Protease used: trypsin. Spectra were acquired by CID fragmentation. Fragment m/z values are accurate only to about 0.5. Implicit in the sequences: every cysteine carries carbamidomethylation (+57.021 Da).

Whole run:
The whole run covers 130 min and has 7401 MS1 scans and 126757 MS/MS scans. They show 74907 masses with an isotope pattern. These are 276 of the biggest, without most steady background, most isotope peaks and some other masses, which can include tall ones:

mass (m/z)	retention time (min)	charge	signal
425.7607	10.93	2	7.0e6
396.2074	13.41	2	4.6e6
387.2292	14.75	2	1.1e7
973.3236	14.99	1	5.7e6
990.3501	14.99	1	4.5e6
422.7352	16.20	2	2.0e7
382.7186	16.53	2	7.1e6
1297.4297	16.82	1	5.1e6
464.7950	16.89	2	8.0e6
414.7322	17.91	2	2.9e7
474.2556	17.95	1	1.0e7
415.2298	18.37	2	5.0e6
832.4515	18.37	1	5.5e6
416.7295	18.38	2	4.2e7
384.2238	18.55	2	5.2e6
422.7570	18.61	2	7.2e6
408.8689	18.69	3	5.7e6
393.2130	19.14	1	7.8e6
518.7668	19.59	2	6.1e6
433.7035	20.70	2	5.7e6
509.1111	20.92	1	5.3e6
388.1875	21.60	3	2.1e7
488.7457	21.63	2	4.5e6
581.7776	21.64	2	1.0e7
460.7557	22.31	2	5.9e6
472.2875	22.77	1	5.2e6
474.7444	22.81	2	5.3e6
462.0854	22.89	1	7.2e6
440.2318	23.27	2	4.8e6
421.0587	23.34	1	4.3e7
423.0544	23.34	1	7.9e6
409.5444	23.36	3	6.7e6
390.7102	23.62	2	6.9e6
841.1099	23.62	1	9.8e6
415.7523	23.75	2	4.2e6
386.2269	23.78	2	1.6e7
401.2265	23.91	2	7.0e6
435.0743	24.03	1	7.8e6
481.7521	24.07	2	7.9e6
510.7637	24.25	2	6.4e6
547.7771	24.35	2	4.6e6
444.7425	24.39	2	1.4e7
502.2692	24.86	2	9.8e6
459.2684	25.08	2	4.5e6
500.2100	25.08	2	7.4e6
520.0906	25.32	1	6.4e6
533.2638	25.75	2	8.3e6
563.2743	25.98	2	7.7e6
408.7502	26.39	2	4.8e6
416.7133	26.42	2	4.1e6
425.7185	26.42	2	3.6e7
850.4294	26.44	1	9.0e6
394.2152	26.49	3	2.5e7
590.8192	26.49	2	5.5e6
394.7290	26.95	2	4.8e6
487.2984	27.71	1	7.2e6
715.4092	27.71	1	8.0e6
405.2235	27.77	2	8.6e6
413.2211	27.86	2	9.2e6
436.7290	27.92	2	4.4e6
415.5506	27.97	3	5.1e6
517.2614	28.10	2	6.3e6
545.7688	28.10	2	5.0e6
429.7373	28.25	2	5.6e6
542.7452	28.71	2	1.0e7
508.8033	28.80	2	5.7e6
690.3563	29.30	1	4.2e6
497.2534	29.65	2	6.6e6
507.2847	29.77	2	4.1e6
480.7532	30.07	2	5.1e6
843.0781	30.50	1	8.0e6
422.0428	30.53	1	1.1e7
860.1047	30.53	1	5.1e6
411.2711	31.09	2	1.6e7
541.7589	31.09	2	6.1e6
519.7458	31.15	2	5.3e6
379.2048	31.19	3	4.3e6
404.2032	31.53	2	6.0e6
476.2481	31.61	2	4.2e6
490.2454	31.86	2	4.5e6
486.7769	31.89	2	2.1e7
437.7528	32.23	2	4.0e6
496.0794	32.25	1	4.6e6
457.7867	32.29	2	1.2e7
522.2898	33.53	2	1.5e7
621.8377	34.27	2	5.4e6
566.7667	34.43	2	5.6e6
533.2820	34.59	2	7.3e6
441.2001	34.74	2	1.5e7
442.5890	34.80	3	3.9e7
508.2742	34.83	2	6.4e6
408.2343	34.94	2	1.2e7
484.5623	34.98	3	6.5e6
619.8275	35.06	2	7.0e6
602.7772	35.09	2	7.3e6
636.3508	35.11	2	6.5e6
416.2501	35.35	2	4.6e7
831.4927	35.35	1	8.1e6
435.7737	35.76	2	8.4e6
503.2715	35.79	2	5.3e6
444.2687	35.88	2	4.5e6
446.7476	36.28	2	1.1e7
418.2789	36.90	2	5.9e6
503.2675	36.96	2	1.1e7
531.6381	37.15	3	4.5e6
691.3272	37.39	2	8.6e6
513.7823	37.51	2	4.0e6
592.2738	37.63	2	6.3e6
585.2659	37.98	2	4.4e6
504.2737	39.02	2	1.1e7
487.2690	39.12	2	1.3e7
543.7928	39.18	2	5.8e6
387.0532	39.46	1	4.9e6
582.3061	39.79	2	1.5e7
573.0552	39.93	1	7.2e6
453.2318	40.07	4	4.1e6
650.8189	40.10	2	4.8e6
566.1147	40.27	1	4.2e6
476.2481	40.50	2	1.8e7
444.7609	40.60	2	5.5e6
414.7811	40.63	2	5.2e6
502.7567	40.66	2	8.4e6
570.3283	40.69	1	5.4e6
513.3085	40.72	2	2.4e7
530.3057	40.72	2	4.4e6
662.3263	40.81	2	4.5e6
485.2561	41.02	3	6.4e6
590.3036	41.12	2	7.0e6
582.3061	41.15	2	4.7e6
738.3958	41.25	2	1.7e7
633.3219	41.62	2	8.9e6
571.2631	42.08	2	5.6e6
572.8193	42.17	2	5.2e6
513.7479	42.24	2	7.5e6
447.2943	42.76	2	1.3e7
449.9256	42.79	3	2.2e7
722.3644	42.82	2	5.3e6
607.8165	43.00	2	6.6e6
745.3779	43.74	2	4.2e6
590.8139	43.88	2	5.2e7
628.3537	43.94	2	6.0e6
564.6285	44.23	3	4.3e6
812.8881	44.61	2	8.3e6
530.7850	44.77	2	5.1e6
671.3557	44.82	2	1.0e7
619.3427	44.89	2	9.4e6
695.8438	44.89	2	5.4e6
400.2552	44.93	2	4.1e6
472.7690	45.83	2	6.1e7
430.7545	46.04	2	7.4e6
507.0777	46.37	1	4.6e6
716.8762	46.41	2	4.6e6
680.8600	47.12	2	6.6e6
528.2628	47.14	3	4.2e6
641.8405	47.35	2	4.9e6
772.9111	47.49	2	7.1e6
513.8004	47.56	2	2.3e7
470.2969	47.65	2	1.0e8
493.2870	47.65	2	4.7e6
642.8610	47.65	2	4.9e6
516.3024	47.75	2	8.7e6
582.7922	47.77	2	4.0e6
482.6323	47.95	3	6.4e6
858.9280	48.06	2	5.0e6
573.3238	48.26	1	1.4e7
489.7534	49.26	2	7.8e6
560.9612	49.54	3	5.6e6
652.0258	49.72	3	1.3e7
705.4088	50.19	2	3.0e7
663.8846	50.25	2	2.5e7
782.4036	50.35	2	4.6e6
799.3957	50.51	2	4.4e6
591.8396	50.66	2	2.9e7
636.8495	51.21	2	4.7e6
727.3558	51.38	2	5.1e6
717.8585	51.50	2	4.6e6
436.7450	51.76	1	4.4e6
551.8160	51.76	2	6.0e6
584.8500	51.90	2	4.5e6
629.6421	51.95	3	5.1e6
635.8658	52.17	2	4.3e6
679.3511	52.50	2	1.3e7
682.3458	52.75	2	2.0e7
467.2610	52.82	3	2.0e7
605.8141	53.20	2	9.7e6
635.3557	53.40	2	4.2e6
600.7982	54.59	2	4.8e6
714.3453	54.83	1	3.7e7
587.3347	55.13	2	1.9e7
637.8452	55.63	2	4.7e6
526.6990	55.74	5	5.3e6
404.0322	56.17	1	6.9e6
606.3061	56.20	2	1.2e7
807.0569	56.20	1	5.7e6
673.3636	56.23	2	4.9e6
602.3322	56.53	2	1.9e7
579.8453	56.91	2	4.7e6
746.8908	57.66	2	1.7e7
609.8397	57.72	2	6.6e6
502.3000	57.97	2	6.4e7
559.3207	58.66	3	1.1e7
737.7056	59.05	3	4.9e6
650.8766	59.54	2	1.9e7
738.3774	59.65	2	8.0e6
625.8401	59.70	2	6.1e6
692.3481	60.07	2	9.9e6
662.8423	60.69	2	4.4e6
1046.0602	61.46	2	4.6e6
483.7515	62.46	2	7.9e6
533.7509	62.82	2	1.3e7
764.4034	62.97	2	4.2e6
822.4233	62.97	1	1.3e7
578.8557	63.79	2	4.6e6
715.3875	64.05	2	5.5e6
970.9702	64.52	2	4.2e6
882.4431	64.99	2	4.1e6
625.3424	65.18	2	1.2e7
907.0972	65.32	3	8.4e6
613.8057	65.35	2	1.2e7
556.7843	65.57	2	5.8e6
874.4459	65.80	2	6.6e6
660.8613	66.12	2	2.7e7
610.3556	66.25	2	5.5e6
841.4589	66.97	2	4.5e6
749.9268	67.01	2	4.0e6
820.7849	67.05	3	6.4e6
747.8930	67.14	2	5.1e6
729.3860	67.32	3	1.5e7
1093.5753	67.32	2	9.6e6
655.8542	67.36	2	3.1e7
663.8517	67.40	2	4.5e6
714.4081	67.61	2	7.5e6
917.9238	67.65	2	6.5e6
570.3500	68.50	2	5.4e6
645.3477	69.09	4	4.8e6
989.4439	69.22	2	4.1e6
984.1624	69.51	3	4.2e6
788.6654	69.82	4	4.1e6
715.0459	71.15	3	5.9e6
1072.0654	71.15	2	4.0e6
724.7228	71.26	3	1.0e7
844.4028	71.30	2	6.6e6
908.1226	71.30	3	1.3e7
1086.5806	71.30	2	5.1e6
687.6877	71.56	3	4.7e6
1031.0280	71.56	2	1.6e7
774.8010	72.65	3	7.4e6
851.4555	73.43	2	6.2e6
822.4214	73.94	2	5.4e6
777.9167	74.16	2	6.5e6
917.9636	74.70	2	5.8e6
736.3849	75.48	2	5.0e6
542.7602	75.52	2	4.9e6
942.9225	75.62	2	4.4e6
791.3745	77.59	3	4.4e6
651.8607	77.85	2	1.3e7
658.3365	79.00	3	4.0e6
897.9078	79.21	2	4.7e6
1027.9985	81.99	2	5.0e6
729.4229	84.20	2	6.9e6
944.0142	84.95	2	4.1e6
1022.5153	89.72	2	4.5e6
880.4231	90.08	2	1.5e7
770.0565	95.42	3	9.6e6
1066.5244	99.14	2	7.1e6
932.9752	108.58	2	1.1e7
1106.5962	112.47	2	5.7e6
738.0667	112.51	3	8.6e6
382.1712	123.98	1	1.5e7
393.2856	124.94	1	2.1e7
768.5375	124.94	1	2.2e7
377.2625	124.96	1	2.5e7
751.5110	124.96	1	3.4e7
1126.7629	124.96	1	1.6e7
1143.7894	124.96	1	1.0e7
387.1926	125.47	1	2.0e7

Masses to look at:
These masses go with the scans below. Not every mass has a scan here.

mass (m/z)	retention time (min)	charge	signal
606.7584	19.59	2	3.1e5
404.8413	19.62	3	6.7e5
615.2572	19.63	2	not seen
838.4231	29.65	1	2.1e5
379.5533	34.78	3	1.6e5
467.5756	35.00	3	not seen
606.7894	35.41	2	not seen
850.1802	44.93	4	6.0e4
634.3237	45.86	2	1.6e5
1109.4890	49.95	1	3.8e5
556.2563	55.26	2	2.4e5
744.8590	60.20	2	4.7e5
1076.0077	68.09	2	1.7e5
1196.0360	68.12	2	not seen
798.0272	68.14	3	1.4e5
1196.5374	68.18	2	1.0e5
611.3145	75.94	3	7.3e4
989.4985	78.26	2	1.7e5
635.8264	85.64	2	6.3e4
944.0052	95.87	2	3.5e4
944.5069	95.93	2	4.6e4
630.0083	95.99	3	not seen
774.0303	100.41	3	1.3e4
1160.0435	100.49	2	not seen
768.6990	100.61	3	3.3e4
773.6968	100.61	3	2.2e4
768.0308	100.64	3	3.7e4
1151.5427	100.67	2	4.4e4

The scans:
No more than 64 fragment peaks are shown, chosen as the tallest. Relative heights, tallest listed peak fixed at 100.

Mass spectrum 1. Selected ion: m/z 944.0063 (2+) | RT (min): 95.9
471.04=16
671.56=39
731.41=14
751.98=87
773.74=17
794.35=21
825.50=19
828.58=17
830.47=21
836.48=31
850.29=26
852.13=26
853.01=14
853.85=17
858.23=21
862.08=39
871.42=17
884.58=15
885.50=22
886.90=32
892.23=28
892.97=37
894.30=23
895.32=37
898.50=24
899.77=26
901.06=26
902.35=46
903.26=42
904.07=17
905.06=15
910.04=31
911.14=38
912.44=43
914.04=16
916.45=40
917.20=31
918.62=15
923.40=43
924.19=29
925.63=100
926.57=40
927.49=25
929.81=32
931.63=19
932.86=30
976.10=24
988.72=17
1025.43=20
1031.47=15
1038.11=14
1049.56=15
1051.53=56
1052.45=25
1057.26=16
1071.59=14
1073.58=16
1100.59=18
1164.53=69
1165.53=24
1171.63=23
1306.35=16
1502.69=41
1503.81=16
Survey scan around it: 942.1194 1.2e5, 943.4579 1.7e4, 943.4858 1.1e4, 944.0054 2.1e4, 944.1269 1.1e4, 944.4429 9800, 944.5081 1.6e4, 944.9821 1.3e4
Fragment ions: y(7) 794.35, y(8) 923.40, y(9) 1051.53, y(10) 1164.53, y(13) 1502.69, y(13) 2+ 751.98, b(8) 836.48, y(9) isotope 1052.45, y(10) isotope 1165.53, y(13) isotope 1503.81
Match: IGVDPQIIQEFMQLAGK
Conf.: fairly high, 90%

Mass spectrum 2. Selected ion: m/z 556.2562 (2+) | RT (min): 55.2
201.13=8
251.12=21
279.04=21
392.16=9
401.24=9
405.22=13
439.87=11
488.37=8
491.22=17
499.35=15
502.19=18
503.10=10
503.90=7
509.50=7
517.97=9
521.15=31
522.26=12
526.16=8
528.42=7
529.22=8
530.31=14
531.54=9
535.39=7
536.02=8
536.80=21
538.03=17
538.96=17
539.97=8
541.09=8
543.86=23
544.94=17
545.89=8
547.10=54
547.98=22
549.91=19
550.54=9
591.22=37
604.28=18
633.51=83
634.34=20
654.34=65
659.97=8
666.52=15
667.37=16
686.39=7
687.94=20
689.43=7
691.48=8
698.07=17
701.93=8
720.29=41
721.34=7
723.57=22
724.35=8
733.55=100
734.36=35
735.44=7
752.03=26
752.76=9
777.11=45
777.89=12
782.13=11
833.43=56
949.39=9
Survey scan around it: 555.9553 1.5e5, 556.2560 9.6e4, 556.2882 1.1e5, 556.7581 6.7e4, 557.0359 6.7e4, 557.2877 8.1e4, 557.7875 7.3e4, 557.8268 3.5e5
Fragment ions: y(3) 405.22, y(4) 591.22, y(5) 720.29, y(6) 833.43, b(2) 279.04, b(3) 392.16, b(4) 521.15, a(2) 251.12, precursor-H2O 2+ 547.10, b(4) isotope 522.26, y(5) isotope 721.34
Match: DYLEWTER
Conf.: high, 98%

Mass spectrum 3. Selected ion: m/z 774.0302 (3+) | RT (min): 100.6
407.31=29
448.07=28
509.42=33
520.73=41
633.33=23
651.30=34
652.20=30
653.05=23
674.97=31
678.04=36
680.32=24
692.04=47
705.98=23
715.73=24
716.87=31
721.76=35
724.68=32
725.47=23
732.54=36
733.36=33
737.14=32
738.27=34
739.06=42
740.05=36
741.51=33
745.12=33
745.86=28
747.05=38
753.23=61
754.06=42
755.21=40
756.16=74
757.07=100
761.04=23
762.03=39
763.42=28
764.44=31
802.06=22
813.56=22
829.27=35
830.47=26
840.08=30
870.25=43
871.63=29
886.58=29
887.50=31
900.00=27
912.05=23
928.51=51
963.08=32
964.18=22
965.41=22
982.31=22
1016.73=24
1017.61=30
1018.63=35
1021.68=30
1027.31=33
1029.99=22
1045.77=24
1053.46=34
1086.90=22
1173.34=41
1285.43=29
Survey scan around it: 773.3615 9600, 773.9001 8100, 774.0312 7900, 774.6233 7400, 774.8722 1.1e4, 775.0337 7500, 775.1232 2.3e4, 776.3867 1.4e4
Fragment ions: y(7) 813.56, y(7) 2+ 407.31, y(9) 1017.61, y(9) 2+ 509.42, b(10) 2+ 651.30, b(11) 2+ 724.68, b(12) 2+ 753.23, b(18) 2+ 1086.90, b(11)-H2O 2+ 715.73, b(13) 2+ or b(6) 802.06
Match: SDM[+15.9949]ECYQEEIFGPVLLLMK with an M+2 precursor
Conf.: medium, 75%
Other candidates: SDMECYQEEIFGPVLLLM[+15.9949]K with an M+2 precursor (very low, 10%)
The site of the modification is ambiguous.

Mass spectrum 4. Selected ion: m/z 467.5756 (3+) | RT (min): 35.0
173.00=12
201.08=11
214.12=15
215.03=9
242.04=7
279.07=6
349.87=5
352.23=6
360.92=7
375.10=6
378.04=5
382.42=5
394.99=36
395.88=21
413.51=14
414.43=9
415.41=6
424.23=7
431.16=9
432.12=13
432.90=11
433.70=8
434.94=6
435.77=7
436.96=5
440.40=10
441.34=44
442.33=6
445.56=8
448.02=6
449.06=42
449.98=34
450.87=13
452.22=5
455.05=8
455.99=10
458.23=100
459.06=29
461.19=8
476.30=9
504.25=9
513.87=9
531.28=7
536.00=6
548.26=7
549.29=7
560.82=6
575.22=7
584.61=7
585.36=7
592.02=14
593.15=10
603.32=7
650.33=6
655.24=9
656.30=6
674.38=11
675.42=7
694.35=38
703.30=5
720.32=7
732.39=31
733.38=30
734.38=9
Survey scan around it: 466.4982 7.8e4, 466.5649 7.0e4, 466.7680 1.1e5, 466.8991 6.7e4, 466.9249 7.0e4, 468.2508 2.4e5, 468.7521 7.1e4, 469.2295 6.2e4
Fragment ions: y(3) 375.10, y(4) 504.25, y(5) 575.22, y(7) 703.30, y(7) 2+ 352.23, b(5) 585.36, b(6) 2+ 349.87, b(9) 2+ 449.06, b(10) 2+ 513.87, b(9)-H2O 2+ 440.40
Match: RDAELLGAAEAER
Conf.: fairly high, 90%

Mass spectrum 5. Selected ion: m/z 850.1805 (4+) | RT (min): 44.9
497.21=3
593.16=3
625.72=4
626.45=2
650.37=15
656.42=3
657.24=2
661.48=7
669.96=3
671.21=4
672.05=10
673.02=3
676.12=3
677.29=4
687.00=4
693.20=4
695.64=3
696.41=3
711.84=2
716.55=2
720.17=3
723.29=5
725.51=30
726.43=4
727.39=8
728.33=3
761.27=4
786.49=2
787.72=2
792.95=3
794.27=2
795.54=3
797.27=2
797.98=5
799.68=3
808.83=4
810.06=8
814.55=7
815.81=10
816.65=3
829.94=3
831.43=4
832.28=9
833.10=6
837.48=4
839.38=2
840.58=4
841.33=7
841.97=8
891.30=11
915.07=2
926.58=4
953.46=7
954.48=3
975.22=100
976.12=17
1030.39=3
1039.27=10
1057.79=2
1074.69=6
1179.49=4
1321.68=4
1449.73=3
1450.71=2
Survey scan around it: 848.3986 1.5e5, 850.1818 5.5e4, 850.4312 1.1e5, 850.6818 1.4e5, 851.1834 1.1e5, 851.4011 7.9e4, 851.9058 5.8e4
Fragment ions: y(18) 2+ 926.58, y(19) 2+ 975.22, y(19) 3+ 650.37, y(20) 2+ 1039.27, y(21) 2+ 1074.69, y(24) 3+ 815.81, b(6) 656.42, b(7) 727.39, b(9) 953.46, b(11) 1179.49, b(13) 1321.68, b(14) 1449.73, b(14) 2+ 725.51, y(7)-NH3 831.43, y(16)-H2O 2+ 832.28, y(17) 2+ or y(26) 3+ 891.30, b(7) isotope 728.33, b(9) isotope 954.48, b(14) isotope 1450.71
Match: KVEVEAAPEPEAAQPAVPAAEPEAPAKDVTEEK
Conf.: fairly high, 90%

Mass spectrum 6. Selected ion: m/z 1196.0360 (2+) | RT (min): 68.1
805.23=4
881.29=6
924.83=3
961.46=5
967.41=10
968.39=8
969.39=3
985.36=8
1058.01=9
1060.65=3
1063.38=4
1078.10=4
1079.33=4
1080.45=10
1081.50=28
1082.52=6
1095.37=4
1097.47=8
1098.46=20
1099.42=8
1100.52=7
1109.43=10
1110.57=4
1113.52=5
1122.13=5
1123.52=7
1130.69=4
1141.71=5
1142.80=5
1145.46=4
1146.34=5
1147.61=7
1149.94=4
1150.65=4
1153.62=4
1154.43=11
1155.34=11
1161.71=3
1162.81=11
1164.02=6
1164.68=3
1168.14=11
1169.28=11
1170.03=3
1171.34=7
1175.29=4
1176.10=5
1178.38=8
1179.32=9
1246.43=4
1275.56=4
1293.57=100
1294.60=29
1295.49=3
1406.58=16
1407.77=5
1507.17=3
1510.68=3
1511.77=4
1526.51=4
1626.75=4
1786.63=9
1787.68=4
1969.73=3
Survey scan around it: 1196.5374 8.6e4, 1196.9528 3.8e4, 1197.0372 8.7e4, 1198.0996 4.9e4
Fragment ions: y(8) 881.29, y(10) 1109.43, y(12) 1293.57, y(13) 1406.58, y(15) 1626.75, y(16) 1786.63, y(19) 2+ 1058.01, b(8) 985.36, b(9) 1098.46, b(13) 1510.68, b(18) 1969.73, y(11)-NH3 1179.32, y(12)-H2O 1275.56, b(7)-NH3 805.23, b(8)-H2O 967.41, b(9)-H2O 1080.45, b(9)-NH3 1081.50, y(11)-H2O or b(10)-NH3 1178.38, b(9)-NH3 isotope 1082.52, b(9) isotope 1099.42, y(10) isotope 1110.57, y(12) isotope 1294.60, y(13) isotope 1407.77, y(16) isotope 1787.68
Match: YINTLCGYIPSPMGESSVDCK
Conf.: fairly high, 90%

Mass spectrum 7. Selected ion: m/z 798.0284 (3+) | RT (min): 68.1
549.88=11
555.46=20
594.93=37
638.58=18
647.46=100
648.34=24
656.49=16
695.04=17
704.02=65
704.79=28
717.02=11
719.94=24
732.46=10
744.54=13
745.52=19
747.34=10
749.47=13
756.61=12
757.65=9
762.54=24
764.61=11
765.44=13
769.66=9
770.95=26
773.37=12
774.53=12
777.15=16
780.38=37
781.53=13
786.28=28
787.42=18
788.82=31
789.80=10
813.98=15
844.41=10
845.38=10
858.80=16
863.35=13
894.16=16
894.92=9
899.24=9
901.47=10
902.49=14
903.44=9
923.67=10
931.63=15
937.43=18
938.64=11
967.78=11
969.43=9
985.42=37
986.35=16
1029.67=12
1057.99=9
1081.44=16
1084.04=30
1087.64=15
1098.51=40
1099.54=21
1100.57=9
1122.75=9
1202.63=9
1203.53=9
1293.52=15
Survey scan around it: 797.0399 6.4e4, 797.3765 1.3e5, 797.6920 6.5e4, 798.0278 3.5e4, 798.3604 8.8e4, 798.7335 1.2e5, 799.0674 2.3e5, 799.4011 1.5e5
Fragment ions: y(10) 2+ 555.46, y(12) 1293.52, y(12) 2+ 647.46, y(13) 2+ 704.02, y(15) 2+ 813.98, y(16) 2+ 894.16, y(19) 2+ 1057.99, b(6) 765.44, b(9) 1098.51, y(8)-H2O 863.35, b(9)-NH3 1081.44, b(8) or b(18) 2+ 985.42, b(9) isotope 1099.54
Match: YINTLCGYIPSPMGESSVDCK with an M+1 precursor
Conf.: fairly high, 90%

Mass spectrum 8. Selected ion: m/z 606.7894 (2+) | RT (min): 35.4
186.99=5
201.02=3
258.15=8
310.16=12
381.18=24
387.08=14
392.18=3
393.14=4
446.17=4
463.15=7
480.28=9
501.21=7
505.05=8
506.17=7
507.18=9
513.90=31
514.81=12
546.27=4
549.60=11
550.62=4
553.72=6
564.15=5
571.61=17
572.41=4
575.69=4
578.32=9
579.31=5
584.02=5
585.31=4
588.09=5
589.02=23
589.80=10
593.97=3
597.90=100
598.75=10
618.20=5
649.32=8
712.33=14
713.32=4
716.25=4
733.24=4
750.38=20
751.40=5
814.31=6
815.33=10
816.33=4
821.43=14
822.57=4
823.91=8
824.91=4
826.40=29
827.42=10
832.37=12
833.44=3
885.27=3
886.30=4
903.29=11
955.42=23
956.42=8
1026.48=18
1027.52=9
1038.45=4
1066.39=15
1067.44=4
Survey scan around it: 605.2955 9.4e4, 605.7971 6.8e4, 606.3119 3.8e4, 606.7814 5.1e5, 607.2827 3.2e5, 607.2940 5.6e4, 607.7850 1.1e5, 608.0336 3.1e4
Fragment ions: y(3) 393.14, y(4) 507.18, y(5) 578.32, y(6) 649.32, y(7) 750.38, y(8) 821.43, b(4) 392.18, b(5) 463.15, b(6) 564.15, b(11) 1038.45, b(5)-NH3 446.17, b(6)-H2O 546.27, b(7)-NH3 618.20, a(3) 201.02, precursor-H2O 2+ 597.90, y(7) isotope 751.40, y(8) isotope 822.57
Match: GGNYATAANFAR
Conf.: high, 99%

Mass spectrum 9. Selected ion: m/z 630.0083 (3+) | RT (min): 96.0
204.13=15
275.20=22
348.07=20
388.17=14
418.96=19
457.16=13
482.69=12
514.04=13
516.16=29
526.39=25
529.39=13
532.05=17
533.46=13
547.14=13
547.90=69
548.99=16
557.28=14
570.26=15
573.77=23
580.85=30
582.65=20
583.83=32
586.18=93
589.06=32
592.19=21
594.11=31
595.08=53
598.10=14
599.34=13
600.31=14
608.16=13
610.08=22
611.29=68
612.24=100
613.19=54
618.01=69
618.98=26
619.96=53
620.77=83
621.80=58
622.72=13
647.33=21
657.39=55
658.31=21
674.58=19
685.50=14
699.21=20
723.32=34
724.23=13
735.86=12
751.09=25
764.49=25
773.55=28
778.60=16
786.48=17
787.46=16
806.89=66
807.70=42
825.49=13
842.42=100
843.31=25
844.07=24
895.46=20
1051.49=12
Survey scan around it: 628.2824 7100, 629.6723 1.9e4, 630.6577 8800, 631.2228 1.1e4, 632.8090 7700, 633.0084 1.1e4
Fragment ions: y(2) 204.13, y(3) 275.20, y(4) 388.17, y(5) 516.16, y(6) 647.33, y(9) 1051.49, y(9) 2+ 526.39, b(7) 723.32, b(8) 2+ 418.96, b(9) 2+ 482.69, b(11) 2+ 620.77, b(14) 2+ 806.89, b(15) 2+ 842.42, b(7) isotope 724.23
Match: IGVDPQIIQEFMQLAGK with an M+1 precursor
Conf.: fairly high, 90%

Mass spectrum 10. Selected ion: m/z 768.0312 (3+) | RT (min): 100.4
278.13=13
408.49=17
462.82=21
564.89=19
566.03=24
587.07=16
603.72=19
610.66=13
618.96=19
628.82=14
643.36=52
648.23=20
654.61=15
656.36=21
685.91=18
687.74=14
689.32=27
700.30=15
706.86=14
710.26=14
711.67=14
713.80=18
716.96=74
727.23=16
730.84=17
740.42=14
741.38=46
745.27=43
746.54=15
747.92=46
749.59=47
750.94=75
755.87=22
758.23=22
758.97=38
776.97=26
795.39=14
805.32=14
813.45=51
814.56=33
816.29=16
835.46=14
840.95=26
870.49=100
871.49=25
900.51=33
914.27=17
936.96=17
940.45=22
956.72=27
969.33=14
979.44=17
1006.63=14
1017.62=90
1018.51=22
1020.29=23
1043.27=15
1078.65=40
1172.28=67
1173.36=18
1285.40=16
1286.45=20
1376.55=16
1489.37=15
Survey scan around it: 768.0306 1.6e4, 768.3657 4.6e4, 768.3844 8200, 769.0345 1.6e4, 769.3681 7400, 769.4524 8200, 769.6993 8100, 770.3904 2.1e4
Fragment ions: y(2) 278.13, y(7) 813.45, y(8) 870.49, y(9) 1017.62, y(10) 2+ 566.03, y(13) 2+ 758.97, y(14) 2+ 840.95, b(7) 914.27, b(8) 1043.27, b(9) 1172.28, b(10) 1285.40, b(10) 2+ 643.36, b(11) 2+ 716.96, b(12) 1489.37, b(12) 2+ 745.27, b(16) 2+ 956.72, b(18) 2+ 1078.65, y(7)-H2O 795.39, y(12)-H2O 2+ 685.91, a(6) 758.23, y(7) isotope 814.56, y(8) isotope 871.49, y(9) isotope 1018.51, b(9) isotope 1173.36
Match: SDMECYQEEIFGPVLLLMK
Conf.: high, 99%

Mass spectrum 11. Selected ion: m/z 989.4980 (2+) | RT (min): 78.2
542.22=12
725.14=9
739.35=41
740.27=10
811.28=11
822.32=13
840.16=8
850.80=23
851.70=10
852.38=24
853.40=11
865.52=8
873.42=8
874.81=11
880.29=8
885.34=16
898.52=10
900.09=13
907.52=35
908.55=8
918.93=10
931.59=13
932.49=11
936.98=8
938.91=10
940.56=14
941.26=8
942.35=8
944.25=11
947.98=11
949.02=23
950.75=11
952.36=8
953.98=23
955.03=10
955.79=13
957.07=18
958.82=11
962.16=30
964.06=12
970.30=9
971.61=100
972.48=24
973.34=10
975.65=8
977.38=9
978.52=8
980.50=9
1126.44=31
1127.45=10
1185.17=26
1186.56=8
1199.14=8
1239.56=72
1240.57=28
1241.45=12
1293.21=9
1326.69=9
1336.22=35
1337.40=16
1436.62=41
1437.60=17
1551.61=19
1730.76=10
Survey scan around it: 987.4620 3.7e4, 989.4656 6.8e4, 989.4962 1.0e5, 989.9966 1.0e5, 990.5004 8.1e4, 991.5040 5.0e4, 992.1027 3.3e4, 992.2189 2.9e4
Fragment ions: y(7) 739.35, y(8) 852.38, y(14) 1436.62, y(15) 1551.61, b(5) 542.22, b(8) 811.28, b(9) 898.52, b(11) 1126.44, b(12) 1239.56, b(13) 1326.69, b(17) 1730.76, b(9)-H2O 880.29, precursor-H2O 2+ 980.50, y(7) isotope 740.27, y(8) isotope 853.40, b(11) isotope 1127.45, b(12) isotope 1240.57, y(14) isotope 1437.60
Match: LSILDPGDSDIISTTTTTQ
Conf.: medium, 80%

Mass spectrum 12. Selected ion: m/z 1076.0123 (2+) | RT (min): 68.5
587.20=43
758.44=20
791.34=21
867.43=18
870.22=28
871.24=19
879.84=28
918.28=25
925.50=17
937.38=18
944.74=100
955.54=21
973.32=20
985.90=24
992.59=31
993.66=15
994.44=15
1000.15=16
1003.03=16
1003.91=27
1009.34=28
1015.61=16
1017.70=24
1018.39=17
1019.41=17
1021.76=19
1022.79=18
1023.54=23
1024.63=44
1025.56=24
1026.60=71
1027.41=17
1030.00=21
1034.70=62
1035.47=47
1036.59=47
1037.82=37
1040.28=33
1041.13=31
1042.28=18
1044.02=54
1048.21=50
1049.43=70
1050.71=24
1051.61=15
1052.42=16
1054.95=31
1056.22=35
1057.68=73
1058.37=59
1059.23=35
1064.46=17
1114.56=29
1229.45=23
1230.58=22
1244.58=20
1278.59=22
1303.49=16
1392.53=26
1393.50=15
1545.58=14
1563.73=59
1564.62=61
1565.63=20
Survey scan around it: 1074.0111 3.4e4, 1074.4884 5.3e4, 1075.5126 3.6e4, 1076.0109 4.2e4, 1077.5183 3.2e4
Fragment ions: y(5) 587.20, y(10) 1114.56, y(11) 1229.45, y(12) 1392.53, y(17) 2+ 944.74, b(7) 758.44, b(14) 1563.73, b(9)-H2O 1018.39, b(14)-H2O or y(14)-NH3 1545.58, y(11) isotope 1230.58, y(12) isotope 1393.50, b(14) isotope 1564.62
Match: VYPLDAVYDSPEDVPEDVK with an M+1 precursor
Conf.: fairly high, 90%

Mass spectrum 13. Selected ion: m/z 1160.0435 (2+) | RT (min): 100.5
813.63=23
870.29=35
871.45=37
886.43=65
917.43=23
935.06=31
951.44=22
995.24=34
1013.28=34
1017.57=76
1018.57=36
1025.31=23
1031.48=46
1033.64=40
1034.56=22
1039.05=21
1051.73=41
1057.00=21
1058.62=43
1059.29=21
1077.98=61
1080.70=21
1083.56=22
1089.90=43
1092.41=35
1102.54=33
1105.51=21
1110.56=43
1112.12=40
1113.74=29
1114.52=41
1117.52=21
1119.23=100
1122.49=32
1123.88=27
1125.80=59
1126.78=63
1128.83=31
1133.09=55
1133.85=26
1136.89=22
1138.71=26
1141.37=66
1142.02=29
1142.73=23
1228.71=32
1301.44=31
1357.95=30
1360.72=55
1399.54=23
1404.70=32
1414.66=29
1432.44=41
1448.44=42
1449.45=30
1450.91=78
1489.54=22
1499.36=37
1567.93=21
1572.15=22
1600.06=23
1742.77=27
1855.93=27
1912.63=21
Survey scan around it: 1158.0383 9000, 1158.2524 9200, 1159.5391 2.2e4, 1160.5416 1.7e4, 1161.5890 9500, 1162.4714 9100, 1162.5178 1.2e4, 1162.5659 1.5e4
Fragment ions: y(8) 886.43, y(9) 1033.64, y(12) 1404.70, y(15) 1855.93, y(17) 2+ 1058.62, b(11) 1432.44, b(12) 1489.54, b(8)-H2O 1025.31, y(9) isotope 1034.56
Match: SDMECYQEEIFGPVLLLM[+15.9949]K with an M+1 precursor
Conf.: very low, 30%

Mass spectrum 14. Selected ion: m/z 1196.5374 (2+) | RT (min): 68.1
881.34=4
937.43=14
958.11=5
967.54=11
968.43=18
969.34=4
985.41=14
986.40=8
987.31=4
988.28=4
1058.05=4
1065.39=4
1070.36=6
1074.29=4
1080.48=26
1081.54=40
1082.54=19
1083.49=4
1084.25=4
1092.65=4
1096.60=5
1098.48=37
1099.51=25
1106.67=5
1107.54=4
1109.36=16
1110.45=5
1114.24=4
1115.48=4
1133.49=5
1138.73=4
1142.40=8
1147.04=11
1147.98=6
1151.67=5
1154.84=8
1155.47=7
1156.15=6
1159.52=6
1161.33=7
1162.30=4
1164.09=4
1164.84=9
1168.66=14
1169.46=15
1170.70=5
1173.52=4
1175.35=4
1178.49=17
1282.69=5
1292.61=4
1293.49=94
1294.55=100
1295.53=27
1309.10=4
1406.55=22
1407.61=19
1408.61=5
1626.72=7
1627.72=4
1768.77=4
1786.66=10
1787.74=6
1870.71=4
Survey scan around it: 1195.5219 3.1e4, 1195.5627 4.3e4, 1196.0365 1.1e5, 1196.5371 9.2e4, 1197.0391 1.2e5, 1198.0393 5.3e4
Fragment ions: y(8) 881.34, y(10) 1109.36, y(12) 1293.49, y(13) 1406.55, y(15) 1626.72, y(16) 1786.66, y(19) 2+ 1058.05, b(8) 985.41, b(9) 1098.48, b(11) 1282.69, b(17) 1870.71, y(16)-H2O 1768.77, b(8)-NH3 968.43, b(9)-H2O 1080.48, b(9)-NH3 1081.54, b(10)-NH3 1178.49, b(8)-NH3 isotope 969.34, b(8) isotope 986.40, b(9)-NH3 isotope 1082.54, b(9) isotope 1099.51, y(10) isotope 1110.45, y(13) isotope 1407.61, y(15) isotope 1627.72, y(16) isotope 1787.74
Match: YINTLCGYIPSPMGESSVDCK with an M+1 precursor
Conf.: fairly high, 90%

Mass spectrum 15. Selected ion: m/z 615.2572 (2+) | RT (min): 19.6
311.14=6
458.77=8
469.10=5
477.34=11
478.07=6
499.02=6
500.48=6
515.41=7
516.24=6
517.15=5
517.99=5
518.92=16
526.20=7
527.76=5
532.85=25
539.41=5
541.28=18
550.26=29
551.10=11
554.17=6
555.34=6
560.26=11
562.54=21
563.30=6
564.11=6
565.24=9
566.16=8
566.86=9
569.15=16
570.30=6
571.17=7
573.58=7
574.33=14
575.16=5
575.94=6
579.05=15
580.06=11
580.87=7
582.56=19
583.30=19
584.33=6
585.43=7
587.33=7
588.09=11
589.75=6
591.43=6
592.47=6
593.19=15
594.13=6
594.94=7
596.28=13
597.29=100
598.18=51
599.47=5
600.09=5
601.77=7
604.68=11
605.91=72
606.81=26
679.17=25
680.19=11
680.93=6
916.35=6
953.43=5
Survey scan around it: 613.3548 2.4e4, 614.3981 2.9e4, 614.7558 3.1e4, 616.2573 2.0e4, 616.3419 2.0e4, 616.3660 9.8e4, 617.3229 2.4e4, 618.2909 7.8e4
Fragment ions: nothing assigned
Match: no reliable match

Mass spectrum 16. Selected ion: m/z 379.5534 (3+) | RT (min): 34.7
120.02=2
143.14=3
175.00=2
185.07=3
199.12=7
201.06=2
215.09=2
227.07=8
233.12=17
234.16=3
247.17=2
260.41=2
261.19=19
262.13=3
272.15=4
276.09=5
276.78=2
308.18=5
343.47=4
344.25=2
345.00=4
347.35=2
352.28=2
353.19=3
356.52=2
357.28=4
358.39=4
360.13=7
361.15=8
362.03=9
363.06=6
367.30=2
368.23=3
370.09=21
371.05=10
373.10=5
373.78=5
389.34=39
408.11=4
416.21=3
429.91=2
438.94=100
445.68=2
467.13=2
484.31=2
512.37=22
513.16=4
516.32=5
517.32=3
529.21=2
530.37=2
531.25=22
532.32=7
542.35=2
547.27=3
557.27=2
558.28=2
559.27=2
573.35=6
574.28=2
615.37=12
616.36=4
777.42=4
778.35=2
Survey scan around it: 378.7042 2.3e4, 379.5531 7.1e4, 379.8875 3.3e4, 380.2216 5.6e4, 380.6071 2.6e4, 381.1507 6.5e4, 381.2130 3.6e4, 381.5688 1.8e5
Fragment ions: y(3) 357.28, y(7) 777.42, y(7) 2+ 389.34, y(8) 2+ 438.94, y(9) 2+ 512.37, b(2) 261.19, b(3) 360.13, a(2) 233.12, y(7) isotope 778.35
Match: IFVPEGHPLK
Conf.: fairly high, 95%

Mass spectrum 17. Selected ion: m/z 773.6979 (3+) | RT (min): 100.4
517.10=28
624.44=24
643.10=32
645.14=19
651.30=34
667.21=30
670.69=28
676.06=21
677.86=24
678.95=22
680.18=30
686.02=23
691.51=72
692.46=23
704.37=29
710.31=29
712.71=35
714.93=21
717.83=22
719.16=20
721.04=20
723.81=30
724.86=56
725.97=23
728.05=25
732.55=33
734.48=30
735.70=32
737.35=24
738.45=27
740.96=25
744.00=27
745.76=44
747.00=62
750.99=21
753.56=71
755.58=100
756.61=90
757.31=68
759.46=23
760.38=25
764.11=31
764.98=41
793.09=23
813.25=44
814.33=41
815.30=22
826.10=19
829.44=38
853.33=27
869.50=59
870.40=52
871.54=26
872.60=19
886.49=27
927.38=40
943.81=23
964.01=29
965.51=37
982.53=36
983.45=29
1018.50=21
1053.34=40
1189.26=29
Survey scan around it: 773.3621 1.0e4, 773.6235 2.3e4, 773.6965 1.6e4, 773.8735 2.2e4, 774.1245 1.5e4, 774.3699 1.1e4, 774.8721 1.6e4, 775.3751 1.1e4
Fragment ions: b(10) 2+ 651.30, b(11) 2+ 724.86, b(12) 2+ 753.56
Match: SDM[+15.9949]ECYQEEIFGPVLLLMK with an M+1 precursor
Conf.: low, 45%
Other candidates: SDMECYQEEIFGPVLLLM[+15.9949]K with an M+1 precursor (very low, 10%)
The site of the modification is ambiguous.

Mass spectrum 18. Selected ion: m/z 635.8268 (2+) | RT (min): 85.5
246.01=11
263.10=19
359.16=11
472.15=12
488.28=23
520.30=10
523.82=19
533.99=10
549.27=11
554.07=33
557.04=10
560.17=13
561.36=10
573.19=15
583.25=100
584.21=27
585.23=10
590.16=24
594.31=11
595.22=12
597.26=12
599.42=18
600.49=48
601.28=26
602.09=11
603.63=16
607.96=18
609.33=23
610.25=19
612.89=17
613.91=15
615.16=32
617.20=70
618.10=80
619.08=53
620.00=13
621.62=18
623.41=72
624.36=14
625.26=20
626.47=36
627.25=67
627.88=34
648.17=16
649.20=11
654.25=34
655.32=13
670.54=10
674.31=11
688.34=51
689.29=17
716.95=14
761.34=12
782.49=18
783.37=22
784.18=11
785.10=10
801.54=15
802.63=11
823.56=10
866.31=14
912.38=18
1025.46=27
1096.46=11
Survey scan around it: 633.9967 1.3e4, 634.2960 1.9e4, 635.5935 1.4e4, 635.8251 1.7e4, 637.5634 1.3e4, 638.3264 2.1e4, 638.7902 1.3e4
Fragment ions: y(2) 246.01, y(3) 359.16, y(4) 488.28, y(5) 617.20, y(6) 688.34, y(7) 801.54, y(9) 2+ 523.82, b(5) 583.25, b(6) 654.25, b(7) 783.37, b(8) 912.38, b(9) 1025.46, b(10) 1096.46, precursor-H2O 2+ 627.25, b(5) isotope 584.21, b(6) isotope 655.32, y(6) isotope 689.29, b(7) isotope 784.18
Match: [-17.0265]-QIMNLAEELAR
Conf.: high, 99%

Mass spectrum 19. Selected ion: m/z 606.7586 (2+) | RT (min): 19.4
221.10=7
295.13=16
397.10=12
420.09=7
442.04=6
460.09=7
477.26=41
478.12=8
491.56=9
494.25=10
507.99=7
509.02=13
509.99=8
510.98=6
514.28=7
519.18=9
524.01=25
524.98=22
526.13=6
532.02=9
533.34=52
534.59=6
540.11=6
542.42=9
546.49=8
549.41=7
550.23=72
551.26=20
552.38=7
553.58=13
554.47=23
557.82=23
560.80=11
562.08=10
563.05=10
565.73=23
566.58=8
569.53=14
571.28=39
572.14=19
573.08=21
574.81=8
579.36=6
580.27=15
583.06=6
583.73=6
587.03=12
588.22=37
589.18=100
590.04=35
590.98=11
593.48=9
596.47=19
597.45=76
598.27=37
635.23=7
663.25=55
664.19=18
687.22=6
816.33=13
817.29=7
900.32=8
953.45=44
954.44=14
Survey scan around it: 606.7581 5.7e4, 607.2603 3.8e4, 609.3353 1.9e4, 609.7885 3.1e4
Fragment ions: y(2) 295.13, y(5) 550.23, y(6) 687.22, y(7) 816.33, y(8) 953.45, y(8) 2+ 477.26, b(3) 397.10, b(5) 663.25, b(9) 2+ 533.34, b(8)-H2O 900.32, a(5) 635.23, precursor-H2O 2+ 597.45, y(5) isotope 551.26, b(5) isotope 664.19, y(8) isotope 954.44
Match: MQHEHPGTFE
Conf.: high, 99%

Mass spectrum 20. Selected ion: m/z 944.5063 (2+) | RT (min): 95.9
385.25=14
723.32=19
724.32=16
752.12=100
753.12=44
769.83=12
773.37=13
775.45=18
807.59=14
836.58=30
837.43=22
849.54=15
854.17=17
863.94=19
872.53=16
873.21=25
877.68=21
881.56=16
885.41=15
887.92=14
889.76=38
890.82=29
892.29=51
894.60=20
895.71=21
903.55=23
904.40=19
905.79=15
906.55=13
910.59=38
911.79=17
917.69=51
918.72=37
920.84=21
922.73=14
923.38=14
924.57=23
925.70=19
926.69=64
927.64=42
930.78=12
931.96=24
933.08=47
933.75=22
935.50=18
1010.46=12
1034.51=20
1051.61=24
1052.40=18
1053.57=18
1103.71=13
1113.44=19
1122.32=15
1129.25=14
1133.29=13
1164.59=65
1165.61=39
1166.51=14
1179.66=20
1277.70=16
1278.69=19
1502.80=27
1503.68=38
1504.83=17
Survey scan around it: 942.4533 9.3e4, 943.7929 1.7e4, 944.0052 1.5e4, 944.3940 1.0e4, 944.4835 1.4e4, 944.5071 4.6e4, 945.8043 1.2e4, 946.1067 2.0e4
Fragment ions: y(8) 923.38, y(9) 1051.61, y(10) 1164.59, y(11) 1277.70, y(13) 1502.80, y(13) 2+ 752.12, b(4) 385.25, b(7) 723.32, b(8) 836.58, y(9)-NH3 1034.51, y(10) isotope 1165.61
Match: IGVDPQIIQEFMQLAGK with an M+1 precursor
Conf.: medium, 70%

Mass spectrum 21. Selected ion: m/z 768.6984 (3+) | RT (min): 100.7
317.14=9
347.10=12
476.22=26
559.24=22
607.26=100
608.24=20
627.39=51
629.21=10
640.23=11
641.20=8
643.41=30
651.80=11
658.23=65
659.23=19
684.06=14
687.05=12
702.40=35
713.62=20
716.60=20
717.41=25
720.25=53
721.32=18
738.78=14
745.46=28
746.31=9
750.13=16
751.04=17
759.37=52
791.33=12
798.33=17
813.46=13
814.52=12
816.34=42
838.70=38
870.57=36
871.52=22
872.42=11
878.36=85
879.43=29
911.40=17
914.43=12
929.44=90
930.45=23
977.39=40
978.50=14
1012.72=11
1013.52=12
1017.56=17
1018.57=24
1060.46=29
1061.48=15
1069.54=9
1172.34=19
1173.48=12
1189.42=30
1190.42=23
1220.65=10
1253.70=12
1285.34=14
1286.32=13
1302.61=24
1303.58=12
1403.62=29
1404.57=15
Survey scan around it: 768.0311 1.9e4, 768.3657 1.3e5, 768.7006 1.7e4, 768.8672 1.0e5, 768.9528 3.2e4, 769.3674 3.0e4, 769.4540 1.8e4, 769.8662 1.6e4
Fragment ions: y(6) 716.60, y(7) 813.46, y(8) 870.57, y(9) 1017.56, y(13) 2+ 759.37, b(7) 914.43, b(9) 1172.34, b(10) 1285.34, b(10) 2+ 643.41, b(12) 2+ 745.46, b(18)-H2O 2+ 1069.54, y(8) isotope 871.52, b(9) isotope 1173.48, b(10) isotope 1286.32
Match: SDMECYQEEIFGPVLLLMK with an M+2 precursor
Conf.: fairly high, 85%

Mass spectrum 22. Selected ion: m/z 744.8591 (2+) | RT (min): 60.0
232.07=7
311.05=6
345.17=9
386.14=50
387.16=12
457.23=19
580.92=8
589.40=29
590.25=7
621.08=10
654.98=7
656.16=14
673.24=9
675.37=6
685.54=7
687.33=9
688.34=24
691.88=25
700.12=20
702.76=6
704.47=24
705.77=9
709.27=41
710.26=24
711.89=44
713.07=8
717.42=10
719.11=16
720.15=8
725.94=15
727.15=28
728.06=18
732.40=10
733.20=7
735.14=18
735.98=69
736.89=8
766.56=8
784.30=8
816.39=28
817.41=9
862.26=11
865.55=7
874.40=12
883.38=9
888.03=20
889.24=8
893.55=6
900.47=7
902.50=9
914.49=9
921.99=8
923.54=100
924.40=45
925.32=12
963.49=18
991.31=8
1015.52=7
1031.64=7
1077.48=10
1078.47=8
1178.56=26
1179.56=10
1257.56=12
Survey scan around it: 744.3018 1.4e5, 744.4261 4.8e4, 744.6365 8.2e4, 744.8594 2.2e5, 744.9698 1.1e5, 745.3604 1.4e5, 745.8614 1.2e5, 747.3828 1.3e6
Fragment ions: y(2) 232.07, y(3) 345.17, y(5) 589.40, y(6) 688.34, y(7) 816.39, y(8) 963.49, y(9) 1077.48, y(10) 1178.56, b(2) 311.05, b(5) 673.24, b(7) 900.47, b(8) 1015.52, b(10) 1257.56, y(4)-NH3 457.23, y(10)-H2O 2+ 580.92, b(5)-NH3 656.16, b(6)-NH3 784.30, b(7)-NH3 883.38, precursor-H2O 2+ 735.98, y(5) isotope 590.25, y(7) isotope 817.41, y(10) isotope 1179.56
Match: FYTNFQVDEIGR
Conf.: high, 99%

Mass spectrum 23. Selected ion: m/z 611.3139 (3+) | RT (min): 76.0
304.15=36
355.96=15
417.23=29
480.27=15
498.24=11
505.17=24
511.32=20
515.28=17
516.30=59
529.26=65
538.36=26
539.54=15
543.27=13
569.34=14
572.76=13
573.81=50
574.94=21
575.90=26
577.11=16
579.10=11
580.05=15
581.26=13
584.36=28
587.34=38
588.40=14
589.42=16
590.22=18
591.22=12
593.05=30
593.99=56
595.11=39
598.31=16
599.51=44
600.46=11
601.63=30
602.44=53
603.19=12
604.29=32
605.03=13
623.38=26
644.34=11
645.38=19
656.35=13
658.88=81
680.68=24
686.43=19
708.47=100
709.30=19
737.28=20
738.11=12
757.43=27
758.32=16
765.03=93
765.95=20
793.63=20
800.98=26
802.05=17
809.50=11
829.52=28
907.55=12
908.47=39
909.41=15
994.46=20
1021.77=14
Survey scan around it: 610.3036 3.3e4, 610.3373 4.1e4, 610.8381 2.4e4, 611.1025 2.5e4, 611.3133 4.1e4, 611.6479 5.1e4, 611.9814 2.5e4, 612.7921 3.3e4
Fragment ions: y(2) 304.15, y(3) 417.23, y(4) 516.30, y(5) 587.34, y(6) 686.43, y(7) 757.43, y(13) 2+ 680.68, b(10) 2+ 538.36, b(11) 2+ 573.81, b(12) 2+ 623.38, b(13) 2+ 658.88, b(14) 2+ 708.47, b(15) 2+ 765.03, b(16) 2+ 829.52, y(5)-H2O 569.34, b(10)-H2O 2+ 529.26, y(5) isotope 588.40, y(7) isotope 758.32
Match: VEDESELSSVAVAVLER
Conf.: fairly high, 90%

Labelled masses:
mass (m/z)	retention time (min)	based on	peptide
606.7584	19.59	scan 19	MQHEHPGTFE
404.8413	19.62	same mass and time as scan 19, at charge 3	MQHEHPGTFE
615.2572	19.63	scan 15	unknown
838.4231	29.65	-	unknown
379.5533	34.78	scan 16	IFVPEGHPLK
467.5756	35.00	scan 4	RDAELLGAAEAER
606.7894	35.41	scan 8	GGNYATAANFAR
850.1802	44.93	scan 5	KVEVEAAPEPEAAQPAVPAAEPEAPAKDVTEEK
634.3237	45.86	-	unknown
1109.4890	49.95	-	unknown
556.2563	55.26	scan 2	DYLEWTER
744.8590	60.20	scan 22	FYTNFQVDEIGR
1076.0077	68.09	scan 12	VYPLDAVYDSPEDVPEDVK with an M+1 precursor
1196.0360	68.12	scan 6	YINTLCGYIPSPMGESSVDCK
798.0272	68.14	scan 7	YINTLCGYIPSPMGESSVDCK with an M+1 precursor
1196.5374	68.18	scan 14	YINTLCGYIPSPMGESSVDCK with an M+1 precursor
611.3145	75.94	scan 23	VEDESELSSVAVAVLER
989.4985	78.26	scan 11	LSILDPGDSDIISTTTTTQ (uncertain)
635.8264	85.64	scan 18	[-17.0265]-QIMNLAEELAR
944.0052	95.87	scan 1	IGVDPQIIQEFMQLAGK
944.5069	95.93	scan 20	IGVDPQIIQEFMQLAGK with an M+1 precursor (uncertain)
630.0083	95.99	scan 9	IGVDPQIIQEFMQLAGK with an M+1 precursor
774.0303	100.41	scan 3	SDM[+15.9949]ECYQEEIFGPVLLLMK with an M+2 precursor (site uncertain)
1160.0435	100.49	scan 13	SDMECYQEEIFGPVLLLM[+15.9949]K with an M+1 precursor (only a guess)
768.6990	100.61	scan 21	SDMECYQEEIFGPVLLLMK with an M+2 precursor
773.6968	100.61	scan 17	SDM[+15.9949]ECYQEEIFGPVLLLMK with an M+1 precursor (only a guess)
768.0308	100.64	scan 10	SDMECYQEEIFGPVLLLMK
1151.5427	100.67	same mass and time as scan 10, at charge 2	SDMECYQEEIFGPVLLLMK